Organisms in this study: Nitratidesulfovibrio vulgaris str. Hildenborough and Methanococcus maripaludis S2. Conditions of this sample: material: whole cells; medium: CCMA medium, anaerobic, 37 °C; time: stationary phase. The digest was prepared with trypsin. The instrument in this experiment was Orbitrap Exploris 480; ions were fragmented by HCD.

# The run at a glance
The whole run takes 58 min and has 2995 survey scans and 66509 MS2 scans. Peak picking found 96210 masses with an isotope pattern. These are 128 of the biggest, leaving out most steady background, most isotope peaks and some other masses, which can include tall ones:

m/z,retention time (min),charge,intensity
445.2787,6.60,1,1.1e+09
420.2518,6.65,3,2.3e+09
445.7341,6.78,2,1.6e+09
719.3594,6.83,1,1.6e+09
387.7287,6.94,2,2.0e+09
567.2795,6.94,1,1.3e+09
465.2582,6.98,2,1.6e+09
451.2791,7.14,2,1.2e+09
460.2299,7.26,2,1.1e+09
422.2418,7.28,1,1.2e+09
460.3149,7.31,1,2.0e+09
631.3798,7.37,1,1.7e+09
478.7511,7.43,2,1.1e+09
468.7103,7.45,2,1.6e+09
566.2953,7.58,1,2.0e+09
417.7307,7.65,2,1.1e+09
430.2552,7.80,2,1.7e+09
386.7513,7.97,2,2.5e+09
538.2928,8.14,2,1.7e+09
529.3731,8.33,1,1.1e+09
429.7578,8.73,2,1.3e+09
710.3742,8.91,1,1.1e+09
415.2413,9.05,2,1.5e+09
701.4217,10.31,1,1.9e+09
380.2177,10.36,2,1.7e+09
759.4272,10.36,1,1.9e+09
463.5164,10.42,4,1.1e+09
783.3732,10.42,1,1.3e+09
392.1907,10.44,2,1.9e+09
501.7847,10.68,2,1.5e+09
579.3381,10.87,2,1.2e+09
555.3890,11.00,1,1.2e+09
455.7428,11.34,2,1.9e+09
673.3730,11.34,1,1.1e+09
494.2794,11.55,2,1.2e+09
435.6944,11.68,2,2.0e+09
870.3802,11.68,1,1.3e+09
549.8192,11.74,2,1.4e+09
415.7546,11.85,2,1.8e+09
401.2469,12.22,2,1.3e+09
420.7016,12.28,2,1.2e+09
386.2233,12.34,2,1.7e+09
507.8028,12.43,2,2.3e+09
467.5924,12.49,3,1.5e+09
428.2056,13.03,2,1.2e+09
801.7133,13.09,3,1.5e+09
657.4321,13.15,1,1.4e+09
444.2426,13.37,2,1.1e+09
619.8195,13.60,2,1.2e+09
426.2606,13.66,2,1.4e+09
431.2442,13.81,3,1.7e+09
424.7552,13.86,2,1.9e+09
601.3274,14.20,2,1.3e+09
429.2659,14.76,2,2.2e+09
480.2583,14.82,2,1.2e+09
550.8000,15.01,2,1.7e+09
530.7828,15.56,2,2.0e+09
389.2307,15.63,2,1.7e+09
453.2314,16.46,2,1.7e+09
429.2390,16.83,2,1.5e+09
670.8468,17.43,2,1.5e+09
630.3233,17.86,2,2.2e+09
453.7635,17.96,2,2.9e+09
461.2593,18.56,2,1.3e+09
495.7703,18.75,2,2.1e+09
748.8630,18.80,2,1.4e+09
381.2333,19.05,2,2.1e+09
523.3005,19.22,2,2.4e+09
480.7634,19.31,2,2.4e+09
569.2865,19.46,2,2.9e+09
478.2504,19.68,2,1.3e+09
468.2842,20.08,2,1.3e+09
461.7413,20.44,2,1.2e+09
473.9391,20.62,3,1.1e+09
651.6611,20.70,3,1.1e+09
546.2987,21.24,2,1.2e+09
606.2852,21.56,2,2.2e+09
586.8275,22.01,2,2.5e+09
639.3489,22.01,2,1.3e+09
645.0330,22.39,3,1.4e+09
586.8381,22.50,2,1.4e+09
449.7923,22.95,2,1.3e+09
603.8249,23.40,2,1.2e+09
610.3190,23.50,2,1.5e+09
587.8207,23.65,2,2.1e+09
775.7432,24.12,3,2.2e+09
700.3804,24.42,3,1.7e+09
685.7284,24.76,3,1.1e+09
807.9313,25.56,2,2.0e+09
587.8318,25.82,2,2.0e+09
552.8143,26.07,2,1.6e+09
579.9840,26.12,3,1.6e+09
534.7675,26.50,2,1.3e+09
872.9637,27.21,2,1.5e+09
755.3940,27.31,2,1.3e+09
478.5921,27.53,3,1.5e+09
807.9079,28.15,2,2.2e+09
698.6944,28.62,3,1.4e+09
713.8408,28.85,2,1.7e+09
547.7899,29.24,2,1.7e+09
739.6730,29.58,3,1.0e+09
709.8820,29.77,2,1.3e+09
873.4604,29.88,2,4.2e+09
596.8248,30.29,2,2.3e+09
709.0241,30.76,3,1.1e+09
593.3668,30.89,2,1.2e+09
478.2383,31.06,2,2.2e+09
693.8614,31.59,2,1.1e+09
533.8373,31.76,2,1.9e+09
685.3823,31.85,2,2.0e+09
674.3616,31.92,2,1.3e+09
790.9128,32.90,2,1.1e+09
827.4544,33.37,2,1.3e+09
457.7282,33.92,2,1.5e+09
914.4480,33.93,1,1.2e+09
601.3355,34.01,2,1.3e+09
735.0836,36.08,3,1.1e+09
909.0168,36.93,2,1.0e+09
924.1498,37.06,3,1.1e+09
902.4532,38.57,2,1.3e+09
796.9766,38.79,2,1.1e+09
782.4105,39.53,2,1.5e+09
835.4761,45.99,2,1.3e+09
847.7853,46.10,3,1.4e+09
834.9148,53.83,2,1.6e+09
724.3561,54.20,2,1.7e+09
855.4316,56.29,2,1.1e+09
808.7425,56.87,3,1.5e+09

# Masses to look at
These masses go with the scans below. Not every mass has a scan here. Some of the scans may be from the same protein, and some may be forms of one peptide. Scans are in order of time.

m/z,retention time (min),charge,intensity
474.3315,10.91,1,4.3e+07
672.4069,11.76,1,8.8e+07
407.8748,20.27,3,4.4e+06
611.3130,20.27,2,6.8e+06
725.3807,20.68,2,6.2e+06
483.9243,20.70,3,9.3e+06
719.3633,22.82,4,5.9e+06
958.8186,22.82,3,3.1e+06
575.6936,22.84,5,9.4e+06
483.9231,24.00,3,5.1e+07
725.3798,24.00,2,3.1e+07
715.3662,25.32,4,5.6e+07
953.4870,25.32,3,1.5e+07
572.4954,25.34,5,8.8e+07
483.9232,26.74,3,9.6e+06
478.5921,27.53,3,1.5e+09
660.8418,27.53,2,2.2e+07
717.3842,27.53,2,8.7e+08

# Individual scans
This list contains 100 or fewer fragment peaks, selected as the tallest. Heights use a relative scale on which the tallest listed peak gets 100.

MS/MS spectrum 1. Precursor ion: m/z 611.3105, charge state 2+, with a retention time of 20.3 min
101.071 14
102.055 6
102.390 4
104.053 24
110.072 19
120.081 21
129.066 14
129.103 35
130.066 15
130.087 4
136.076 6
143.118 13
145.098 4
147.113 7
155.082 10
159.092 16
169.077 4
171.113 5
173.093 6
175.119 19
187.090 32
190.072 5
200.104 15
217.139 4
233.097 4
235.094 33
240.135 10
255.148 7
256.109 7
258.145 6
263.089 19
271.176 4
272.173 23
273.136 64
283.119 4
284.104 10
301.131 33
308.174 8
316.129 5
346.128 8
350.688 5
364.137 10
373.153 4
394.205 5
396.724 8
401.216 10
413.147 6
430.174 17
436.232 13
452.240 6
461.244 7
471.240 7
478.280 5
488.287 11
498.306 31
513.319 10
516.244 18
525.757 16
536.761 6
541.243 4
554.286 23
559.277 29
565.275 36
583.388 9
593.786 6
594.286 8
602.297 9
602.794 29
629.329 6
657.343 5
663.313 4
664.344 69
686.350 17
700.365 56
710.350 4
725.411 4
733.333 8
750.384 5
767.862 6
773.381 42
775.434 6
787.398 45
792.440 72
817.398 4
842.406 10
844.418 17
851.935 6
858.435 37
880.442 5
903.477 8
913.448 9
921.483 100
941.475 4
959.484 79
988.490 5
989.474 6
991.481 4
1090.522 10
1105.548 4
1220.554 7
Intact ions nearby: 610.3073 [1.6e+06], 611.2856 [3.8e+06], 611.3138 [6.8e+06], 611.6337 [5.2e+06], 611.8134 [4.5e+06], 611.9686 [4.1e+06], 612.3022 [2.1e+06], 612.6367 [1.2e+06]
First choice: NWEKVENFR
Posterior probability: 0.99
Could also be: none
Matched peaks: {"y(7)": 921.483, "y(6)": 792.440, "y(5)": 664.344, "a(2)": 273.136, "y(4)": 565.275, "b(2)": 301.131, "precursor-NH3++": 602.794, "y(8)++": 554.286, "Imm-F": 120.081, "y(1)": 175.119, "b(3)": 430.174, "Imm-W": 159.092, "y(3)": 436.232, "b(2)-NH3": 284.104, "precursor-H2O++": 602.297, "y(7)-H2O": 903.477, "y(6)++": 396.724, "y(7)++": 461.244, "Imm-E": 102.055, "y(7)-H2O++": 452.240, "b(3)-NH3": 413.147, "b(5)": 657.343, "b(2)-H2O": 283.119, "b(4)-NH3": 541.243}

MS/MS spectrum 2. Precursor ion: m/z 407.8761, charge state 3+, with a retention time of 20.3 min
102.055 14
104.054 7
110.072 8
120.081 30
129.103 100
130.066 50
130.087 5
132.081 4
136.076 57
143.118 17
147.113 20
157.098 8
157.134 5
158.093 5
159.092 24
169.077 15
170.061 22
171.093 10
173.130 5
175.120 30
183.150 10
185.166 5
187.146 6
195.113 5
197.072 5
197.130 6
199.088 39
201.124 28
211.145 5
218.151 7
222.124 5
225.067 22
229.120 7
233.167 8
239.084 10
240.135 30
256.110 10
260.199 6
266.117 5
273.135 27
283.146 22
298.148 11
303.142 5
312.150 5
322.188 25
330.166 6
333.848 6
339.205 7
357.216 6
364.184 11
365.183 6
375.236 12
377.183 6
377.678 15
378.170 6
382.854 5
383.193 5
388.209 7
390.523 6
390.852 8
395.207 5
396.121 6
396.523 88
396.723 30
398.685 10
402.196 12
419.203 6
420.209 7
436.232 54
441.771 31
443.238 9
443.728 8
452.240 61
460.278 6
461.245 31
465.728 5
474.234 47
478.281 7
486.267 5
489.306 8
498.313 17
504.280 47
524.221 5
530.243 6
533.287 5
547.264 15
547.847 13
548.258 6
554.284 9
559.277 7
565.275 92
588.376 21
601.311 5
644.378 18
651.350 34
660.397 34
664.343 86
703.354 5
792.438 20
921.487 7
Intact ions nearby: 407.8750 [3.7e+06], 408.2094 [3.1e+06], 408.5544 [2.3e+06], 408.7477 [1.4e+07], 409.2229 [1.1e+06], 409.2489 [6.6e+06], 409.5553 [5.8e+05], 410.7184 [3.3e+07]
Same neutral mass as scan 1, in a different charge state and at about the same time. Shared peaks include scan 1's y(3), y(4), y(5), y(6), y(6)++, y(7), y(7)++ and y(8)++.
First choice: NWEKVENFR
Posterior probability: 0.99
Could also be: none
Matched peaks: {"y(4)": 565.275, "y(5)": 664.343, "y(7)-H2O++": 452.240, "y(3)": 436.232, "y(7)++": 461.245, "y(1)": 175.120, "Imm-F": 120.081, "y(6)++": 396.723, "a(2)": 273.135, "y(2)": 322.188, "Imm-W": 159.092, "y(6)": 792.438, "y(4)-H2O": 547.264, "Imm-E": 102.055, "precursor-NH3+++": 402.196, "y(8)++": 554.284, "y(7)": 921.487, "y(6)-NH3++": 388.209, "int(EKV-H2O)": 339.205, "y(3)-NH3": 419.203, "int(EKV)": 357.216, "y(1)-NH3": 158.093}

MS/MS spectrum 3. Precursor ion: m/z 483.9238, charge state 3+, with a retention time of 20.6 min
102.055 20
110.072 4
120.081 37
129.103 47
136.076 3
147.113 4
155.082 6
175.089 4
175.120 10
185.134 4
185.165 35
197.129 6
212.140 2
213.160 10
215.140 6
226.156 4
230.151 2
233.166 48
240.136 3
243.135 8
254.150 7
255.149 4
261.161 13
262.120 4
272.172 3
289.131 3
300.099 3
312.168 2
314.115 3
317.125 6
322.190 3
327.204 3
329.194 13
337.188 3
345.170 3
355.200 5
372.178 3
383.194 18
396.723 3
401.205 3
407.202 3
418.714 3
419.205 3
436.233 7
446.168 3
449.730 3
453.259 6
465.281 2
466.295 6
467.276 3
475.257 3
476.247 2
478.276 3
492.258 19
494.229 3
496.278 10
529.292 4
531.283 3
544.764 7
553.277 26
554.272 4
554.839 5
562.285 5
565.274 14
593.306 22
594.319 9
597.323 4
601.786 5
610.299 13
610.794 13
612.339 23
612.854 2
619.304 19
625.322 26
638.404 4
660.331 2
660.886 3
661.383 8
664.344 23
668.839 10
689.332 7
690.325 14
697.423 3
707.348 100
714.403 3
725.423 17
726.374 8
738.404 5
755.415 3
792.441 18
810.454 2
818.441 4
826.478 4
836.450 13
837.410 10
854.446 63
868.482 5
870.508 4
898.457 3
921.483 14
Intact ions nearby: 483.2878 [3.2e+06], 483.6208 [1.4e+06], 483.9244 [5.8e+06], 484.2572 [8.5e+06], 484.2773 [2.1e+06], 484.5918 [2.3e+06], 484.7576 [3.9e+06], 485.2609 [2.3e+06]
Compared with scan 2, this peptide measures about 228.14 Da heavier. Recurring here: that scan's y(1), y(2), y(3), y(4), y(5), y(6), y(6)++ and y(7).
First choice: LVNW[+15.9949]EKVENFR
Posterior probability: 0.90
Could also be: none
Matched peaks: {"Imm-F": 120.081, "a(2)": 185.165, "y(8)-H2O++": 553.277, "y(5)": 664.344, "Imm-E": 102.055, "y(9)++": 619.304, "y(6)": 792.441, "y(7)": 921.483, "y(4)": 565.274, "y(9)-NH3++": 610.794, "y(9)-H2O++": 610.299, "y(10)++": 668.839, "b(2)": 213.160, "y(1)": 175.120, "y(3)": 436.233, "y(8)++": 562.285, "b(3)": 327.204, "y(3)-NH3": 419.205, "y(2)": 322.190, "y(6)++": 396.723, "int(NW[+15.9949]E)": 446.168, "y(10)-NH3++": 660.331}

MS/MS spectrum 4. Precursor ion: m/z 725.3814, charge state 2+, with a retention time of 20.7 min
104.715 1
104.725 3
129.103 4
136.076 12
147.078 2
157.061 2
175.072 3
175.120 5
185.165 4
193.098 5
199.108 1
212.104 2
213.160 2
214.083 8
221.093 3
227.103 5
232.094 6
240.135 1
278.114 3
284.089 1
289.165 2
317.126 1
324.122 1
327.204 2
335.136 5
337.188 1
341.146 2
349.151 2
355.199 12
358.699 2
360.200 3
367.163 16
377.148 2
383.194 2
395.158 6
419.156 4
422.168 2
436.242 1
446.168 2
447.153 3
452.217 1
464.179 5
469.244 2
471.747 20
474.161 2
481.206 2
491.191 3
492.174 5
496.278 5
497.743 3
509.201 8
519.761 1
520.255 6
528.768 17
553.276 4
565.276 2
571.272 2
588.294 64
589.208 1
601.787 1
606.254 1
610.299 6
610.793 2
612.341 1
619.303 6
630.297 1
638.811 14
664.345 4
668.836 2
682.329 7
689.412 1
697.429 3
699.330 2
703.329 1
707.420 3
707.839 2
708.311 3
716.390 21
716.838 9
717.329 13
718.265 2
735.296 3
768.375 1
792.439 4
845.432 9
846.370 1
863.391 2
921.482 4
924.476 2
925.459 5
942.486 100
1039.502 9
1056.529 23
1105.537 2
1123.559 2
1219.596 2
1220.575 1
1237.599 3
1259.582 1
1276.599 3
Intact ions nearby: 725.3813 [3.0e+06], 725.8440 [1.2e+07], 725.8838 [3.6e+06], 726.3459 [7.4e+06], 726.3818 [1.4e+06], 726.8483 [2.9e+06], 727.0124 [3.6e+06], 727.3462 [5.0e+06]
First choice: LVNW[+15.9949]EKVENFR
Posterior probability: 0.40
Could also be: none
Matched peaks: {"y(9)++": 619.303, "y(9)-H2O++": 610.299, "y(1)": 175.120, "y(6)": 792.439, "a(2)": 185.165, "y(7)": 921.482, "y(5)": 664.345, "y(8)-H2O++": 553.276, "y(9)": 1237.599, "y(4)": 565.276, "b(2)": 213.160, "y(8)": 1123.559, "y(10)++": 668.836, "y(9)-H2O": 1219.596, "y(9)-NH3++": 610.793, "b(3)": 327.204, "y(8)-H2O": 1105.537, "y(9)-NH3": 1220.575}

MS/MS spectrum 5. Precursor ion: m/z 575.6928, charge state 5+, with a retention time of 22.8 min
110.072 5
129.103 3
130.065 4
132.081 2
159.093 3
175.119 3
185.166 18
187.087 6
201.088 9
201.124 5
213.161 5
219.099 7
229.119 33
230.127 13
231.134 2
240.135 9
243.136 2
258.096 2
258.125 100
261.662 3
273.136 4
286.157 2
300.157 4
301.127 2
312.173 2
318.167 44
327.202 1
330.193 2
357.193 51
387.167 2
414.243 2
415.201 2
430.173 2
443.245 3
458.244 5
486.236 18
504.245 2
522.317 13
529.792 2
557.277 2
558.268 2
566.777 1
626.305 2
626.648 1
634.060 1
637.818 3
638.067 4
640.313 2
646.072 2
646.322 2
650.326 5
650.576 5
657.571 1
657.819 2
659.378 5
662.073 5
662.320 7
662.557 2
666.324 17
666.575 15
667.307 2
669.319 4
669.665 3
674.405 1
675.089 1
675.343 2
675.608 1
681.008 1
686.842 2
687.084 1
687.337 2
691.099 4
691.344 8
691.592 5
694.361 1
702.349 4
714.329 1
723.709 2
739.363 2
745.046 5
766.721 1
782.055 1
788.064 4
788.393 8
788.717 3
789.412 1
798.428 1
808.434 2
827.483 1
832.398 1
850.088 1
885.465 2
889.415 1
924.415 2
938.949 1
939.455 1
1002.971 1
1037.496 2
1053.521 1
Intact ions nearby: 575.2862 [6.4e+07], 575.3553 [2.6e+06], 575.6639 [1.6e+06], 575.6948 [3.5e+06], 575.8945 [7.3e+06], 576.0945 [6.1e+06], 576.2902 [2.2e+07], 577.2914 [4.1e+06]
Against scan 3, the neutral mass is about 1424.68 Da heavier. Recurring here: that scan's b(2), b(3) and y(1).
First choice: LVNWEKVENFRQNAM[+15.9949]NPEHPHIR
Posterior probability: 0.99
Could also be: none
Matched peaks: {"a(2)": 185.166, "y(11)++": 666.324, "y(4)": 522.317, "y(19)+++ 13C": 788.393, "b(2)": 213.161, "y(5)": 659.378, "Imm-H": 110.072, "y(18)+++": 745.046, "y(17)+++": 702.349, "y(19)+++": 788.064, "y(16)+++": 669.319, "y(7)++": 443.245, "y(1)": 175.119, "Imm-W": 159.093, "y(4)++": 261.662, "y(15)+++": 626.305, "y(7)": 885.465, "b(18)+++": 739.363, "y(5)++": 330.193, "y(11)-NH3++": 657.819, "y(15)++ 13C": 939.455, "y(20)+++": 850.088, "y(15)++": 938.949, "b(3)": 327.202}

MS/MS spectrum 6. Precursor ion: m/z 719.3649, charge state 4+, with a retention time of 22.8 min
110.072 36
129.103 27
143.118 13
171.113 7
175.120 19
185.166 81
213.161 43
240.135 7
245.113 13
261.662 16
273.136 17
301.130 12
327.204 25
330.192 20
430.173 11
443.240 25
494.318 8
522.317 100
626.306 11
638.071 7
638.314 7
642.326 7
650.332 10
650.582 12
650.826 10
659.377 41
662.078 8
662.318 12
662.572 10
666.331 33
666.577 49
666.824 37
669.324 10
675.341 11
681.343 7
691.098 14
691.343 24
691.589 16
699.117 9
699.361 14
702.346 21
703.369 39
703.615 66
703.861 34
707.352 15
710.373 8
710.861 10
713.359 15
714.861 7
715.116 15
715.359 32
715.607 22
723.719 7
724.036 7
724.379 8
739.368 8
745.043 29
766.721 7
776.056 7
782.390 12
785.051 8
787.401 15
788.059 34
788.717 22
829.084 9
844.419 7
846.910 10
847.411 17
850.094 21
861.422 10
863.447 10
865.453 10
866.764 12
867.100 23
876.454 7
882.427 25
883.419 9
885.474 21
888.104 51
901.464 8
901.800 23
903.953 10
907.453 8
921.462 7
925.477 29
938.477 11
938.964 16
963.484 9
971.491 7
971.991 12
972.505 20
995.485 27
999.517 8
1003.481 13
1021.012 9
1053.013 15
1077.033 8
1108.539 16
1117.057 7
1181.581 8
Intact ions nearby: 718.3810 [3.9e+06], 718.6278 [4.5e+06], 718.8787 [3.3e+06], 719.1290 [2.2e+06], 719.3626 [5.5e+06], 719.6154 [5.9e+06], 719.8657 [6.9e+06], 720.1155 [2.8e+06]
The same neutral mass as scan 5, in a different charge state and at about the same time. Recurring here: that scan's y(7)++, y(15)++, y(15)+++, y(16)+++, y(17)+++, y(18)+++, y(19)+++ and y(20)+++.
First choice: LVNWEKVENFRQNAM[+15.9949]NPEHPHIR
Posterior probability: 0.99
Could also be: none
Matched peaks: {"y(4)": 522.317, "a(2)": 185.166, "precursor-CH4SO++++ 13C": 703.615, "y(21)+++": 888.104, "y(21)++++ 13C": 666.577, "b(2)": 213.161, "y(5)": 659.377, "precursor-CH4SO++++": 703.369, "y(21)++++ 13C2": 666.824, "Imm-H": 110.072, "precursor-CH4SO++++ 13C2": 703.861, "y(19)+++": 788.059, "y(21)++++": 666.331, "y(18)+++": 745.043, "b(16)++": 995.485, "b(3)": 327.204, "y(7)++": 443.240, "y(22)++++ 13C": 691.343, "y(7)": 885.474, "y(20)+++": 850.094, "y(17)+++": 702.346, "y(5)++": 330.192, "y(1)": 175.120, "int(NW-CO)": 273.136, "b(18)++": 1108.539, "y(4)++": 261.662, "y(22)++++ 13C2": 691.589, "y(15)++": 938.964, "precursor-H2O++++ 13C": 715.116, "y(17)++": 1053.013, "y(22)++++": 691.098, "y(16)++": 1003.481, "int(NW)": 301.130, "y(15)+++": 626.306, "int(NWE)": 430.173, "b(15)++": 938.477, "y(16)+++": 669.324, "y(17)-CH4SO++": 1021.012, "b(18)+++": 739.368, "y(8)": 999.517, "b(19)+++": 785.051, "y(19)++": 1181.581, "y(18)++": 1117.057, "b(5)": 642.326, "precursor-H2O++++": 714.861}

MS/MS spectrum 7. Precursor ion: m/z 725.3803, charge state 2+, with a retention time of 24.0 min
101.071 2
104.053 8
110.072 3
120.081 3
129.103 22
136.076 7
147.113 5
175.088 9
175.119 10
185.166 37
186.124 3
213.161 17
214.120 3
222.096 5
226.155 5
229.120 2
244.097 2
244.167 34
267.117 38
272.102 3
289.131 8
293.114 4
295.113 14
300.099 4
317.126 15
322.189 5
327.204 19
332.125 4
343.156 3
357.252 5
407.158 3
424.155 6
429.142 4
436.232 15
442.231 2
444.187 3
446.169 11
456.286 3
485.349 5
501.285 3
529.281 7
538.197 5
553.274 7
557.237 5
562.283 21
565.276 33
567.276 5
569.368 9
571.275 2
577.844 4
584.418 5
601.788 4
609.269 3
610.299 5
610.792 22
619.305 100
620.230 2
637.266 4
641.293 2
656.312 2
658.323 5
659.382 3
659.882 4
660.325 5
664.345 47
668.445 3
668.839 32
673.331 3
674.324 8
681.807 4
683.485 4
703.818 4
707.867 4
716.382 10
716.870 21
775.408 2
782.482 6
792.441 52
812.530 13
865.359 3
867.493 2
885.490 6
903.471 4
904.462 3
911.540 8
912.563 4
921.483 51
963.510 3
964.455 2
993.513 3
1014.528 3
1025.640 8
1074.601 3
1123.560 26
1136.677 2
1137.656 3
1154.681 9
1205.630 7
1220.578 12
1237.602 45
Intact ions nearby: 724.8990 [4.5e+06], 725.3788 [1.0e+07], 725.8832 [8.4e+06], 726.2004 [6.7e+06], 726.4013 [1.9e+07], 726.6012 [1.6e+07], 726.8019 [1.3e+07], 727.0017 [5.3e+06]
Same neutral mass as scan 3, in a different charge state, but 3 min later. Recurring here: scan 3's y(3), y(4), y(5), y(6), y(7), y(8)++, y(9)++ and y(10)++.
First choice: LVNW[+15.9949]EKVENFR
Posterior probability: 0.90
Could also be: none
Matched peaks: {"y(9)++": 619.305, "y(6)": 792.441, "y(7)": 921.483, "y(5)": 664.345, "y(9)": 1237.602, "a(2)": 185.166, "y(4)": 565.276, "y(10)++": 668.839, "y(8)": 1123.560, "y(9)-NH3++": 610.792, "y(8)++": 562.283, "precursor-NH3++": 716.870, "b(3)": 327.204, "b(2)": 213.161, "int(NW[+15.9949])": 317.126, "y(3)": 436.232, "y(9)-NH3": 1220.578, "int(NW[+15.9949]E)": 446.169, "y(1)": 175.119, "precursor-H2O++": 716.382, "int(NW[+15.9949]-CO)": 289.131, "y(8)-H2O++": 553.274, "b(4)": 529.281, "b(7)": 885.490, "y(2)": 322.189, "y(9)-H2O++": 610.299, "b(5)": 658.323, "y(10)-NH3++": 660.325, "y(7)-H2O": 903.471, "int(W[+15.9949]E)": 332.125, "int(VN)": 214.120, "b(8)": 1014.528, "a(4)": 501.285, "y(7)-NH3": 904.462, "Imm-F": 120.081, "int(VN-CO)": 186.124, "y(6)-NH3": 775.408, "b(5)-NH3": 641.293, "int(VE)": 229.120}

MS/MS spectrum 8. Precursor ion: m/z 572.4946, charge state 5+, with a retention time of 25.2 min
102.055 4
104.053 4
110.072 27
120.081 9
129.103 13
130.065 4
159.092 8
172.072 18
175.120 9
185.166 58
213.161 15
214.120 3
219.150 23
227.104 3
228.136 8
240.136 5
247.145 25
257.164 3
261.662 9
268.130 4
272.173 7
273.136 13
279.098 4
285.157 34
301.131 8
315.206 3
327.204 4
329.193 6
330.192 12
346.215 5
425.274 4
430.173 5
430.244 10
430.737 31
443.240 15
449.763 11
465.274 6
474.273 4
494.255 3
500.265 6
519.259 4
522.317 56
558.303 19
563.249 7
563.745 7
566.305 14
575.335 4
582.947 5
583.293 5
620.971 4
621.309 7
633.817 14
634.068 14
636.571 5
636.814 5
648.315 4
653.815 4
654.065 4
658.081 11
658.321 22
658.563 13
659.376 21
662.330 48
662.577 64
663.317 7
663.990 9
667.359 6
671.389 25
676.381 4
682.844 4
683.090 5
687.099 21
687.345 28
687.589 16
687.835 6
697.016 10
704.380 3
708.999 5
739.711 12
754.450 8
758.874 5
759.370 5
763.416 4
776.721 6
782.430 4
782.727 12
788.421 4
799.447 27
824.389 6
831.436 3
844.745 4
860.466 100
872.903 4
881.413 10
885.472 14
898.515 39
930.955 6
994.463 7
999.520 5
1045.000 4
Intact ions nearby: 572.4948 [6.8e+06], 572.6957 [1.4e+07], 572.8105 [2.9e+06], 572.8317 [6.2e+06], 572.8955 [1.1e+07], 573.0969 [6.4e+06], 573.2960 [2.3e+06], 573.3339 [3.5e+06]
Against scan 5, this peptide measures about 15.99 Da lighter. Recurring here: that scan's b(3), y(1), y(4), y(4)++, y(5), y(5)++, y(7) and y(7)++. Moved by the same mass, divided by the ion's charge: that scan's y(11)++ to 658.321, y(15)++ to 930.955, y(15)+++ to 620.971, y(16)+++ to 663.990, y(17)+++ to 697.016.
First choice: LVNWEKVENFRQNAMNPEHPHIR
Posterior probability: 0.99
Could also be: none
Matched peaks: {"a(2)": 185.166, "y(4)": 522.317, "Imm-H": 110.072, "y(11)++": 658.321, "y(5)": 659.376, "b(2)": 213.161, "y(7)++": 443.240, "y(7)": 885.472, "y(19)+++": 782.727, "y(18)+++": 739.711, "y(5)++": 330.192, "y(17)+++": 697.016, "y(4)++": 261.662, "y(1)": 175.120, "Imm-F": 120.081, "y(16)+++": 663.990, "Imm-W": 159.092, "y(15)+++ 13C": 621.309, "y(8)++": 500.265, "y(15)++": 930.955, "y(8)": 999.520, "int(NWE)": 430.173, "Imm-E": 102.055, "y(20)+++": 844.745, "Imm-M": 104.053, "y(6)": 788.421, "y(15)+++": 620.971, "b(3)": 327.204}
Probably co-isolated: FVVQLQGTPR/2 at m/z 572.83, with b(2) 247.145, y(2) 272.173, b(3) 346.215, y(4) 430.244, b(4) 474.273, y(5) 558.303, y(6) 671.389, y(7) 799.447, y(8) 898.515

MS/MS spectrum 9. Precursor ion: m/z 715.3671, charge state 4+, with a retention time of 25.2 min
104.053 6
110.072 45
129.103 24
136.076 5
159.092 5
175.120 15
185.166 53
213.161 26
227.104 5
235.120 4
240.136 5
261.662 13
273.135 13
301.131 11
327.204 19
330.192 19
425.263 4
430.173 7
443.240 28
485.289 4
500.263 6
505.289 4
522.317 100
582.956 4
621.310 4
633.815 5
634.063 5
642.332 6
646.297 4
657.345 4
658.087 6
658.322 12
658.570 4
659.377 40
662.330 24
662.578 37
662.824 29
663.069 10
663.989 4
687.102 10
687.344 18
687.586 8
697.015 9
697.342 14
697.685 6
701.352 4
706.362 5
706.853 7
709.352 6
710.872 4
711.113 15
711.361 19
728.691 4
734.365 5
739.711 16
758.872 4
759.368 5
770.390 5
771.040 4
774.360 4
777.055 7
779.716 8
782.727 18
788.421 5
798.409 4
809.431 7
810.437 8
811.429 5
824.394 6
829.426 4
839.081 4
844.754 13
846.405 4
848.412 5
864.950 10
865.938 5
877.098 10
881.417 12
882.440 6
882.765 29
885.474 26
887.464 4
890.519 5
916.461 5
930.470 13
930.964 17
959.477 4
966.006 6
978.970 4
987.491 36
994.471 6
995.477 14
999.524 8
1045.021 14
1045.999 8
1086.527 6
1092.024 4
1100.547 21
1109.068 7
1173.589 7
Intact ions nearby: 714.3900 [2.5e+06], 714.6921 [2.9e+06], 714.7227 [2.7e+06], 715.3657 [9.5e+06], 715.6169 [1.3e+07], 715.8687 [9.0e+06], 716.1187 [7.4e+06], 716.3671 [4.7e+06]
Same neutral mass as scan 8, in a different charge state and at about the same time. The peaks in common include that scan's y(8)++, y(11)++, y(15)++, y(16)+++, y(17)+++, y(18)+++, y(19)+++ and y(20)+++.
First choice: LVNWEKVENFRQNAMNPEHPHIR
Posterior probability: 0.99
Could also be: none
Matched peaks: {"y(4)": 522.317, "a(2)": 185.166, "Imm-H": 110.072, "y(5)": 659.377, "y(21)++++ 13C": 662.578, "b(16)++": 987.491, "y(21)+++": 882.765, "y(21)++++ 13C2": 662.824, "y(7)++": 443.240, "y(7)": 885.474, "b(2)": 213.161, "y(21)++++": 662.330, "b(18)++": 1100.547, "b(3)": 327.204, "int(PEHPHI)": 711.361, "y(5)++": 330.192, "y(19)+++": 782.727, "y(15)++": 930.964, "y(18)+++": 739.711, "y(1)": 175.120, "precursor-NH3++++": 711.113, "y(16)++": 995.477, "y(17)++": 1045.021, "b(15)++": 930.470, "y(20)+++": 844.754, "y(4)++": 261.662, "int(NW-CO)": 273.135, "y(11)++": 658.322, "int(NW)": 301.131, "b(14)++": 864.950, "y(21)++++ 13C3": 663.069, "y(17)+++": 697.015, "y(8)": 999.524, "b(19)+++": 779.716, "y(19)++": 1173.589, "y(18)++": 1109.068, "int(NWE)": 430.173, "b(5)": 642.332, "Imm-M": 104.053, "y(8)++": 500.263, "y(20)++++": 633.815, "y(6)": 788.421, "y(20)++++ 13C": 634.063, "Imm-W": 159.092, "int(PE)": 227.104, "y(16)+++": 663.989, "int(HP)": 235.120, "y(3)": 425.263, "b(16)-NH3++": 978.970, "b(13)++": 829.426, "precursor-H2O++++": 710.872, "y(14)+++": 582.956, "b(18)-NH3++": 1092.024, "y(4)-NH3": 505.289}

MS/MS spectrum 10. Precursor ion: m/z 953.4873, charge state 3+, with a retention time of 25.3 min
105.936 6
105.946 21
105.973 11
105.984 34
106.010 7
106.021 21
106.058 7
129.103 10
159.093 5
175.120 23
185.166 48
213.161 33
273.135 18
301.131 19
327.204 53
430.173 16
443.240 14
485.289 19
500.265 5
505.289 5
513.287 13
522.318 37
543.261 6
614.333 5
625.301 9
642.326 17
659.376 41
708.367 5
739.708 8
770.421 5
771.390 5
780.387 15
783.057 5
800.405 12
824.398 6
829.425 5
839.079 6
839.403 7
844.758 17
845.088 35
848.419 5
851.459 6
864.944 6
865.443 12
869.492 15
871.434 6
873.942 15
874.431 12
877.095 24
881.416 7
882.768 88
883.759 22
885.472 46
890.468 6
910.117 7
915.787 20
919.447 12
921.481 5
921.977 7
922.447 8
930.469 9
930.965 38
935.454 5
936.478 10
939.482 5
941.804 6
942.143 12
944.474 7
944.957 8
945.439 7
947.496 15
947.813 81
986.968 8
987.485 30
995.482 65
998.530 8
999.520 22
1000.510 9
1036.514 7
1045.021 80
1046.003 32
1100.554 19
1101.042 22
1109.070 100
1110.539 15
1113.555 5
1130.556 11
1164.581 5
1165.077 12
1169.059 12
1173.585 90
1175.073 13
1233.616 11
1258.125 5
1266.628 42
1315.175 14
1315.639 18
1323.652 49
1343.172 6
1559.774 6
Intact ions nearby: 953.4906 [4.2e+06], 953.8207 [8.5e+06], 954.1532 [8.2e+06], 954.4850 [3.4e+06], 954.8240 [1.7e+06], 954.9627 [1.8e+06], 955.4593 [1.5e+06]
Same neutral mass as scan 9, in a different charge state and at about the same time. Recurring here: scan 9's y(8)++, y(15)++, y(16)++, y(17)++, y(18)++, y(19)++, y(20)+++ and y(21)+++.
First choice: LVNWEKVENFRQNAMNPEHPHIR
Posterior probability: 0.99
Could also be: none
Matched peaks: {"y(18)++": 1109.070, "y(19)++": 1173.585, "y(21)+++": 882.768, "precursor-NH3+++": 947.813, "y(17)++": 1045.021, "y(16)++": 995.482, "b(3)": 327.204, "y(21)++": 1323.652, "a(2)": 185.166, "y(7)": 885.472, "y(20)++": 1266.628, "y(5)": 659.376, "y(15)++": 930.965, "y(4)": 522.318, "y(20)+++ 13C": 845.088, "b(2)": 213.161, "b(16)++": 987.485, "y(1)": 175.120, "y(8)": 999.520, "y(22)+++": 915.787, "b(18)++": 1100.554, "int(NW)": 301.131, "a(4)": 485.289, "y(11)": 1315.639, "int(NW-CO)": 273.135, "b(5)": 642.326, "y(20)+++": 844.758, "int(NWE)": 430.173, "b(7)": 869.492, "y(14)++": 873.942, "y(7)++": 443.240, "b(4)": 513.287, "y(19)-NH3++": 1165.077, "y(13)++": 800.405, "b(19)++": 1169.059, "y(9)": 1130.556, "b(5)-NH3": 625.301, "b(15)++": 930.469, "y(16)-NH3++": 986.968, "b(8)": 998.530, "y(15)-NH3++": 922.447, "y(17)-NH3++": 1036.514, "b(14)++": 864.944, "y(8)++": 500.265, "y(19)-H2O++": 1164.581, "y(4)-NH3": 505.289, "b(11)++": 708.367, "Imm-W": 159.093, "b(6)": 770.421, "b(13)++": 829.425, "y(6)-NH3": 771.390, "a(5)": 614.333, "y(20)-NH3++": 1258.125}

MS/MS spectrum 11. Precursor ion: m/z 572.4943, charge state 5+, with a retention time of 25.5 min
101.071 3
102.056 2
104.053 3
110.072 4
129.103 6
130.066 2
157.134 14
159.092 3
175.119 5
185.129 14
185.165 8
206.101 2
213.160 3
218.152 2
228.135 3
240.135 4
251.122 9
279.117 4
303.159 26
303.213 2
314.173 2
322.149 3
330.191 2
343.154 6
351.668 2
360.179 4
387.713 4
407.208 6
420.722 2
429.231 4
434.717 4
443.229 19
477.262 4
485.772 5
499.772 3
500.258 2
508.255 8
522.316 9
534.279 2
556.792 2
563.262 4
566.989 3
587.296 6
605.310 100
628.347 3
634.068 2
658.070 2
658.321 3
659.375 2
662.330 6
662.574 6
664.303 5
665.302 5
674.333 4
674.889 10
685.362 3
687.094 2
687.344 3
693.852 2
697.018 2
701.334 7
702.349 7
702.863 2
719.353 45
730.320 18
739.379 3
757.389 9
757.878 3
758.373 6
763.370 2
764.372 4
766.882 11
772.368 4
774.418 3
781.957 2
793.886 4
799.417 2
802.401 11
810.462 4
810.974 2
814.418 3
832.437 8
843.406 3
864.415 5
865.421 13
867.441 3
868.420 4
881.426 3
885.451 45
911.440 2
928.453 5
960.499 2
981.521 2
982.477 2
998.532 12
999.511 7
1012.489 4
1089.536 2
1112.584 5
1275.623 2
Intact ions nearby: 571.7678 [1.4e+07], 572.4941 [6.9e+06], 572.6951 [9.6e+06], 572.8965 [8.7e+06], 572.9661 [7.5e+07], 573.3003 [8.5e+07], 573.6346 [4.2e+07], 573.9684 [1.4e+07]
The same precursor as scan 8 and at about the same time. The peaks in common include that scan's y(1), y(4), y(5), y(5)++, y(8), y(8)++, y(11)++ and y(17)+++.
First choice: LVNWEKVENFRQNAMNPEHPHIR
Posterior probability: 0.90
Could also be: none
Matched peaks: {"y(14)-NH3++": 865.421, "b(8)": 998.532, "y(4)": 522.316, "a(2)": 185.165, "y(8)": 999.511, "y(1)": 175.119, "b(9)": 1112.584, "Imm-H": 110.072, "b(8)++": 499.772, "b(2)": 213.160, "Imm-Q": 101.071, "Imm-W": 159.092, "Imm-M": 104.053, "y(11)++": 658.321, "y(5)++": 330.191, "y(5)": 659.375, "y(8)++": 500.258, "b(9)++": 556.792, "y(17)+++": 697.018, "Imm-E": 102.056}
Probably co-isolated: LAEKWEQINPTTMR/3 at m/z 572.97, with b(2) 185.129, b(3) 314.173, y(3) 407.208, y(4) 508.255, y(5) 605.310, b(5) 628.347, y(6) 719.353, b(6) 757.389, y(7) 832.437, b(7) 885.451, y(8) 960.499, y(9) 1089.536, y(10) 1275.623

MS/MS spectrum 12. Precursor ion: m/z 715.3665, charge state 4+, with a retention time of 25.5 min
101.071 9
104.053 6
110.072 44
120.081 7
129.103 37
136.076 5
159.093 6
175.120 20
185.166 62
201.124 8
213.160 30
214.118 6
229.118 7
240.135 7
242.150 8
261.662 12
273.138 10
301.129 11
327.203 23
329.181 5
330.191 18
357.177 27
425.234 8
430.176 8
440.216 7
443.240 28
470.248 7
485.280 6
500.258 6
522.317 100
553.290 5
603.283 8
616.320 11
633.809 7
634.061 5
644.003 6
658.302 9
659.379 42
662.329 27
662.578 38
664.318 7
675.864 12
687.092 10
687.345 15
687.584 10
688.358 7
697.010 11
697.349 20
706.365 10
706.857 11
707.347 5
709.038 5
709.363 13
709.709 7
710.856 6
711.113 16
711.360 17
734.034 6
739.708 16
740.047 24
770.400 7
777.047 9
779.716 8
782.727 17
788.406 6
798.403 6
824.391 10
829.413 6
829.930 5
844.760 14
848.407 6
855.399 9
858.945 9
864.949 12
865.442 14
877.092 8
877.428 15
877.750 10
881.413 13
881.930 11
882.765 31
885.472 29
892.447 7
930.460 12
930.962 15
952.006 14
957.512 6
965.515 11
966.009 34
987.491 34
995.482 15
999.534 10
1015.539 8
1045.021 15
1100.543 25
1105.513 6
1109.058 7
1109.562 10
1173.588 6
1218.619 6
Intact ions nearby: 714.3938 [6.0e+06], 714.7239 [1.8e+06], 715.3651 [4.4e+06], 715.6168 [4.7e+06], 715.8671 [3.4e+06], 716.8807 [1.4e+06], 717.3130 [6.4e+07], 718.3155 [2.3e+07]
The same neutral mass as scan 8, in a different charge state and at about the same time. Shared peaks include scan 8's y(7), y(7)++, y(8)++, y(15)++, y(17)+++, y(18)+++, y(19)+++ and y(20)+++.
First choice: LVNWEKVENFRQNAMNPEHPHIR
Posterior probability: 0.99
Could also be: none
Matched peaks: {"y(4)": 522.317, "a(2)": 185.166, "Imm-H": 110.072, "y(5)": 659.379, "y(21)++++ 13C": 662.578, "b(16)++": 987.491, "y(21)+++": 882.765, "b(2)": 213.160, "y(7)": 885.472, "y(7)++": 443.240, "y(21)++++": 662.329, "b(18)++": 1100.543, "y(18)+++ 13C": 740.047, "b(3)": 327.203, "y(17)+++ 13C": 697.349, "y(1)": 175.120, "y(5)++": 330.191, "int(PEHPHI)": 711.360, "y(19)+++": 782.727, "precursor-NH3++++": 711.113, "y(18)+++": 739.708, "y(16)++": 995.482, "y(22)++++ 13C": 687.345, "y(17)++": 1045.021, "y(15)++": 930.962, "y(20)+++": 844.760, "b(14)++": 864.949, "b(15)++": 930.460, "y(4)++": 261.662, "y(17)+++": 697.010, "int(NW)": 301.129, "y(18)++ 13C": 1109.562, "y(22)++++": 687.092, "int(NW-CO)": 273.138, "Imm-Q": 101.071, "int(NWE)": 430.176, "b(19)+++": 779.716, "int(VE-CO)": 201.124, "y(6)-H2O": 770.400, "Imm-F": 120.081, "int(RQNA)": 470.248, "int(VE)": 229.118, "y(18)++": 1109.058, "y(19)++": 1173.588, "precursor-H2O++++": 710.856, "Imm-W": 159.093, "int(VN)": 214.118, "Imm-M": 104.053, "y(6)": 788.406, "b(18)+++": 734.034, "y(8)++": 500.258, "b(13)+++": 553.290}

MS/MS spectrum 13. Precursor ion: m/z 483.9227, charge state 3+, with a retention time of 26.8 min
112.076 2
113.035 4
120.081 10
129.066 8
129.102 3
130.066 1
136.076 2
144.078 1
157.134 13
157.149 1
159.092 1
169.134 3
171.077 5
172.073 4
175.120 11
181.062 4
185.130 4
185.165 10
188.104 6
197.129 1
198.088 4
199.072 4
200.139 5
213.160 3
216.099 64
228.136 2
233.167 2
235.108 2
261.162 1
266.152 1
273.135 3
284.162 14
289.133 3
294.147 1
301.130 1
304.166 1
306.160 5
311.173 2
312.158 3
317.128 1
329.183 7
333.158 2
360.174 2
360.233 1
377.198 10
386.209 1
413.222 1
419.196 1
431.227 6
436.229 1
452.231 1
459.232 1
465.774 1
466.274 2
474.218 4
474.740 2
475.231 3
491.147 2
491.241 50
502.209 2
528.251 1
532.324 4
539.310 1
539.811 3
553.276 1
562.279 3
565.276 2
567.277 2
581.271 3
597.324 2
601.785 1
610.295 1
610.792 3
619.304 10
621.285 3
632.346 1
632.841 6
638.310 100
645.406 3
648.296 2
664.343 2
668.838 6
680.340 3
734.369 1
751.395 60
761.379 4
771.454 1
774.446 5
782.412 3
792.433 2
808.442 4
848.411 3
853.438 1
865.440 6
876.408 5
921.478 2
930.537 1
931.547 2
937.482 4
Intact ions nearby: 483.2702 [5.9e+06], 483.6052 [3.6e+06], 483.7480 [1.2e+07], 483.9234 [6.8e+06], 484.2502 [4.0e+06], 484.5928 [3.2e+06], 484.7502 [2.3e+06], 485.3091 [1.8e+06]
The same neutral mass as scan 7, at another charge, but 3 min later. The peaks in common include that scan's y(3), y(4), y(5), y(6), y(7), y(8)++, y(9)++ and y(10)++.
First choice: LVNW[+15.9949]EKVENFR
Posterior probability: 0.70
Could also be: none
Matched peaks: {"b(10)++": 638.310, "y(1)": 175.120, "y(9)++": 619.304, "a(2)": 185.165, "Imm-F": 120.081, "y(10)++": 668.838, "y(8)++": 562.279, "b(2)": 213.160, "y(9)-NH3++": 610.792, "y(4)": 565.276, "y(5)": 664.343, "y(6)": 792.433, "y(7)": 921.478, "y(7)-H2O++": 452.231, "y(8)-H2O++": 553.276, "y(3)": 436.229, "y(9)-H2O++": 610.295, "Imm-W": 159.092, "y(3)-NH3": 419.196}

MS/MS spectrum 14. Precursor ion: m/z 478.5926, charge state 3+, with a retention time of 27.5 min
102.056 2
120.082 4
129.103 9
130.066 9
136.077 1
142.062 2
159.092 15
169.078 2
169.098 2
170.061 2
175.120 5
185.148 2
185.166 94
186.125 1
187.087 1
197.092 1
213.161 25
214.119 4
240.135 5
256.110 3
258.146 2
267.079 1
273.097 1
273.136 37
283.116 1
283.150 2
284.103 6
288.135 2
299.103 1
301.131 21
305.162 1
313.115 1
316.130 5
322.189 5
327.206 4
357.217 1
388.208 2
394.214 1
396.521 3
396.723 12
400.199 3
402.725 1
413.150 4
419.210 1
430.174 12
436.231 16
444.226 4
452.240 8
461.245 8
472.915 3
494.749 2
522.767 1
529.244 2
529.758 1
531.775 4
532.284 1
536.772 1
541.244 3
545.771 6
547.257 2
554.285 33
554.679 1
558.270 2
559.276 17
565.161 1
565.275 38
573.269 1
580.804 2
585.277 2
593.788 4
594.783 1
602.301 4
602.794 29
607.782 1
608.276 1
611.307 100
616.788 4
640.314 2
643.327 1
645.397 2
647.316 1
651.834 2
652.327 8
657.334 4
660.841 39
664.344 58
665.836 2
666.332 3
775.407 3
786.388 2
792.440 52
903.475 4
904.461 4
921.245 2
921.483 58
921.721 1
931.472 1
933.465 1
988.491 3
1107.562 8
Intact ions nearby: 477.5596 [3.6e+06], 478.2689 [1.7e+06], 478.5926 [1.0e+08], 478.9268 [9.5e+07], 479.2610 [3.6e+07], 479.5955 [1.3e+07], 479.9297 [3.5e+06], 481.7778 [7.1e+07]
Against scan 7, this peptide measures about 15.99 Da lighter. Recurring here: scan 7's b(3), y(1), y(2), y(3), y(4), y(5), y(6) and y(7). Shifted by that mass, divided by the ion's charge: scan 7's y(8) to 1107.562, y(8)++ to 554.285, y(9)++ to 611.307, y(10)++ to 660.841.
First choice: LVNWEKVENFR
Posterior probability: 0.99
Could also be: none
Matched peaks: {"y(9)++": 611.307, "a(2)": 185.166, "y(7)": 921.483, "y(5)": 664.344, "y(6)": 792.440, "y(10)++": 660.841, "y(4)": 565.275, "int(NW-CO)": 273.136, "y(8)++": 554.285, "y(9)-NH3++": 602.794, "b(2)": 213.161, "int(NW)": 301.131, "y(3)": 436.231, "Imm-W": 159.092, "y(6)++": 396.723, "int(NWE)": 430.174, "y(7)-H2O++": 452.240, "y(7)++": 461.245, "y(10)-NH3++": 652.327, "y(8)": 1107.562, "y(8)-NH3++": 545.771, "int(EK-H2O)": 240.135, "y(2)": 322.189, "y(1)": 175.120, "int(WE)": 316.130, "int(VN)": 214.119, "b(3)": 327.206, "y(7)-NH3": 904.461, "y(9)-H2O++": 602.301, "Imm-F": 120.082, "int(WEK)": 444.226, "y(7)-H2O": 903.475, "precursor-NH3+++": 472.915, "int(VNW)": 400.199, "y(6)-NH3": 775.407, "int(WE-CO)": 288.135, "y(10)-H2O++": 651.834, "Imm-E": 102.056, "int(EK)": 258.146, "y(6)-NH3++": 388.208, "int(NWEK)": 558.270, "int(VNWE)": 529.244, "y(2)-NH3": 305.162, "int(VN-CO)": 186.125, "int(EKV)": 357.217, "y(5)-NH3": 647.316, "y(3)-NH3": 419.210}

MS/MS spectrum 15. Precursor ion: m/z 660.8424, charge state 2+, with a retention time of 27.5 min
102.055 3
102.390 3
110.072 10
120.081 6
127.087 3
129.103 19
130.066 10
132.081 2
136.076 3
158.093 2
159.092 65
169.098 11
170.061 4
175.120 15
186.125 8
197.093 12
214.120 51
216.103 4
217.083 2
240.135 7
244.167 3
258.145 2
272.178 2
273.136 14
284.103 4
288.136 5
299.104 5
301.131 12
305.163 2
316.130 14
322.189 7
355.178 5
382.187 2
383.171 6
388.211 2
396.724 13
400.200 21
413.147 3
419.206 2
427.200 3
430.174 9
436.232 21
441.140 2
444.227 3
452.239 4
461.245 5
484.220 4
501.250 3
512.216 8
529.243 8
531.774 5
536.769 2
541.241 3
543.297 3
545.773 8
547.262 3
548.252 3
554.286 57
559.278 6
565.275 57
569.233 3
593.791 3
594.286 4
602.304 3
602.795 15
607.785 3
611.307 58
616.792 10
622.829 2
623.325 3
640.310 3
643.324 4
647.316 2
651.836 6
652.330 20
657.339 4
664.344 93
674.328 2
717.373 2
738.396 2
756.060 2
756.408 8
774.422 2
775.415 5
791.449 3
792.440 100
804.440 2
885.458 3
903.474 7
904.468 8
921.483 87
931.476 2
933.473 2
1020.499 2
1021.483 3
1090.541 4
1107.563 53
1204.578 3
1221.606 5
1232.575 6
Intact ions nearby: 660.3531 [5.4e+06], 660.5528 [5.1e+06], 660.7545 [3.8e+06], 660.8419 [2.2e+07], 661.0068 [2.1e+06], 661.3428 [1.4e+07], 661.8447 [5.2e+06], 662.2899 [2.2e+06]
Compared with scan 2, this peptide measures about 99.06 Da heavier. Recurring here: that scan's y(3), y(4), y(5), y(6), y(6)++, y(7), y(7)++ and y(8)++.
First choice: VNWEKVENFR
Posterior probability: 0.99
Could also be: none
Matched peaks: {"y(6)": 792.440, "y(5)": 664.344, "y(7)": 921.483, "Imm-W": 159.092, "y(9)++": 611.307, "y(8)++": 554.286, "y(4)": 565.275, "y(8)": 1107.563, "b(2)": 214.120, "y(3)": 436.232, "b(3)": 400.200, "precursor-NH3++": 652.330, "y(1)": 175.120, "y(9)-NH3++": 602.795, "int(NW-CO)": 273.136, "int(WE)": 316.130, "y(6)++": 396.724, "b(2)-NH3": 197.093, "int(NW)": 301.131, "int(NWE)": 430.174, "b(4)": 529.243, "b(6)": 756.408, "a(2)": 186.125, "y(8)-NH3++": 545.773, "b(4)-NH3": 512.216, "y(7)-H2O": 903.474, "int(EK-H2O)": 240.135, "y(2)": 322.189, "b(3)-NH3": 383.171, "precursor-H2O++": 651.836, "Imm-F": 120.081, "y(9)": 1221.606, "y(6)-NH3": 775.415, "y(7)++": 461.245, "int(WE-CO)": 288.136, "y(8)-NH3": 1090.541, "b(5)": 657.339, "y(7)-H2O++": 452.239, "a(4)": 501.250, "y(9)-NH3": 1204.578, "int(WEK)": 444.227, "b(5)-NH3": 640.310, "y(4)-H2O": 547.262, "int(WEKV)": 543.297, "y(9)-H2O++": 602.304, "b(7)": 885.458, "y(4)-NH3": 548.252, "Imm-E": 102.055, "y(3)-NH3": 419.206, "b(6)-H2O": 738.396, "y(5)-NH3": 647.316, "y(6)-NH3++": 388.211, "y(6)-H2O": 774.422, "y(2)-NH3": 305.163, "y(1)-NH3": 158.093, "b(3)-H2O": 382.187, "int(EK)": 258.145}

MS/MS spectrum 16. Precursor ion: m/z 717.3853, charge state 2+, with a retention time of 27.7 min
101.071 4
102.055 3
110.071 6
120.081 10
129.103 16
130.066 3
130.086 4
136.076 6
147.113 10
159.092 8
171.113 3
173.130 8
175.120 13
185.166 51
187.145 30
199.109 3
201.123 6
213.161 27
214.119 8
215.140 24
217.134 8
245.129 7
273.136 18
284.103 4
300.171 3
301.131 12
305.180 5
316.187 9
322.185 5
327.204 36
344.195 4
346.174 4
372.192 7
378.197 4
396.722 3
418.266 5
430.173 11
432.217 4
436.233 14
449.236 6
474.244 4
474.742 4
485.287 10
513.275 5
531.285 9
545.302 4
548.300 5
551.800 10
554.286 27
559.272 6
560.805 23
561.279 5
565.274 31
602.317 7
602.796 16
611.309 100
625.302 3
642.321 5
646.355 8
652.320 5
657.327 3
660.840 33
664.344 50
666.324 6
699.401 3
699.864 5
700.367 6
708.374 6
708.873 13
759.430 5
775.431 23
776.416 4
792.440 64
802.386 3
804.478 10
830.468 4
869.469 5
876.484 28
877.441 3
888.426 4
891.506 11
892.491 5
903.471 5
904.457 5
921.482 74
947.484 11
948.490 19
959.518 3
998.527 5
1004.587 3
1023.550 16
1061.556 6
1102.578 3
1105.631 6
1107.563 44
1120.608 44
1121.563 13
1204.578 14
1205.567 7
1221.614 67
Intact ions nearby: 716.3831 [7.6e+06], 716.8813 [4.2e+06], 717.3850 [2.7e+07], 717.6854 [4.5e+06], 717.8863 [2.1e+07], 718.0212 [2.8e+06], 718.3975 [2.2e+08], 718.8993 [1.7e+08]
The same neutral mass as scan 14, at another charge and at about the same time. The peaks in common include that scan's y(5), y(6), y(6)++, y(7), y(8), y(8)++, y(9)++ and y(10)++.
First choice: LVNWEKVENFR
Posterior probability: 0.99
Could also be: none
Matched peaks: {"y(9)++": 611.309, "y(7)": 921.482, "y(9)": 1221.614, "y(6)": 792.440, "a(2)": 185.166, "y(5)": 664.344, "y(8)": 1107.563, "b(3)": 327.204, "y(10)++": 660.840, "y(4)": 565.274, "y(8)++": 554.286, "b(2)": 213.161, "int(NW-CO)": 273.136, "y(9)-NH3++": 602.796, "y(3)": 436.233, "y(9)-NH3": 1204.578, "y(1)": 175.120, "precursor-NH3++": 708.873, "int(NW)": 301.131, "int(NWE)": 430.173, "Imm-F": 120.081, "int(VN)": 214.119, "Imm-W": 159.092, "precursor-H2O++": 708.374, "y(7)-NH3": 904.457, "b(8)": 998.527, "y(10)-NH3++": 652.320, "y(2)": 322.185, "y(7)-H2O": 903.471, "b(5)": 642.321, "y(6)++": 396.722, "b(5)-NH3": 625.302, "Imm-E": 102.055}

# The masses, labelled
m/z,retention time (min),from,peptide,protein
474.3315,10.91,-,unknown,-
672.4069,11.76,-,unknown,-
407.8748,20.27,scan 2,NWEKVENFR,poR
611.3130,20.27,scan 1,NWEKVENFR,poR
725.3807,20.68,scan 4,LVNW[+15.9949]EKVENFR (only a guess),"poR, if the peptide is right"
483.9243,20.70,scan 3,LVNW[+15.9949]EKVENFR,poR
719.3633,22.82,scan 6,LVNWEKVENFRQNAM[+15.9949]NPEHPHIR,poR
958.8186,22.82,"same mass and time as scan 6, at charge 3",LVNWEKVENFRQNAM[+15.9949]NPEHPHIR,poR
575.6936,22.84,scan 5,LVNWEKVENFRQNAM[+15.9949]NPEHPHIR,poR
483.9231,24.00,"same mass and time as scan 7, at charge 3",LVNW[+15.9949]EKVENFR,poR
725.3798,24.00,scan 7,LVNW[+15.9949]EKVENFR,poR
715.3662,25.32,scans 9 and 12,LVNWEKVENFRQNAMNPEHPHIR,poR
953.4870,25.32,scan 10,LVNWEKVENFRQNAMNPEHPHIR,poR
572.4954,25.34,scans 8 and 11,LVNWEKVENFRQNAMNPEHPHIR,poR
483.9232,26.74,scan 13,LVNW[+15.9949]EKVENFR (uncertain),"poR, if the peptide is right"
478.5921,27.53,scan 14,LVNWEKVENFR,poR
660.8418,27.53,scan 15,VNWEKVENFR,poR
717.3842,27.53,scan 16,LVNWEKVENFR,poR

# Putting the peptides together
- Scans 1, 2, 3, 5, 6, 7, 8, 9, 10, 11, 12, 14, 15 and 16: 4 peptides of Pyruvate:ferredoxin oxidoreductase (poR, Q726T1, Nitratidesulfovibrio vulgaris). These scans cover residues 194-216 of its 1215 residues. Scans 4 and 13 may belong here too.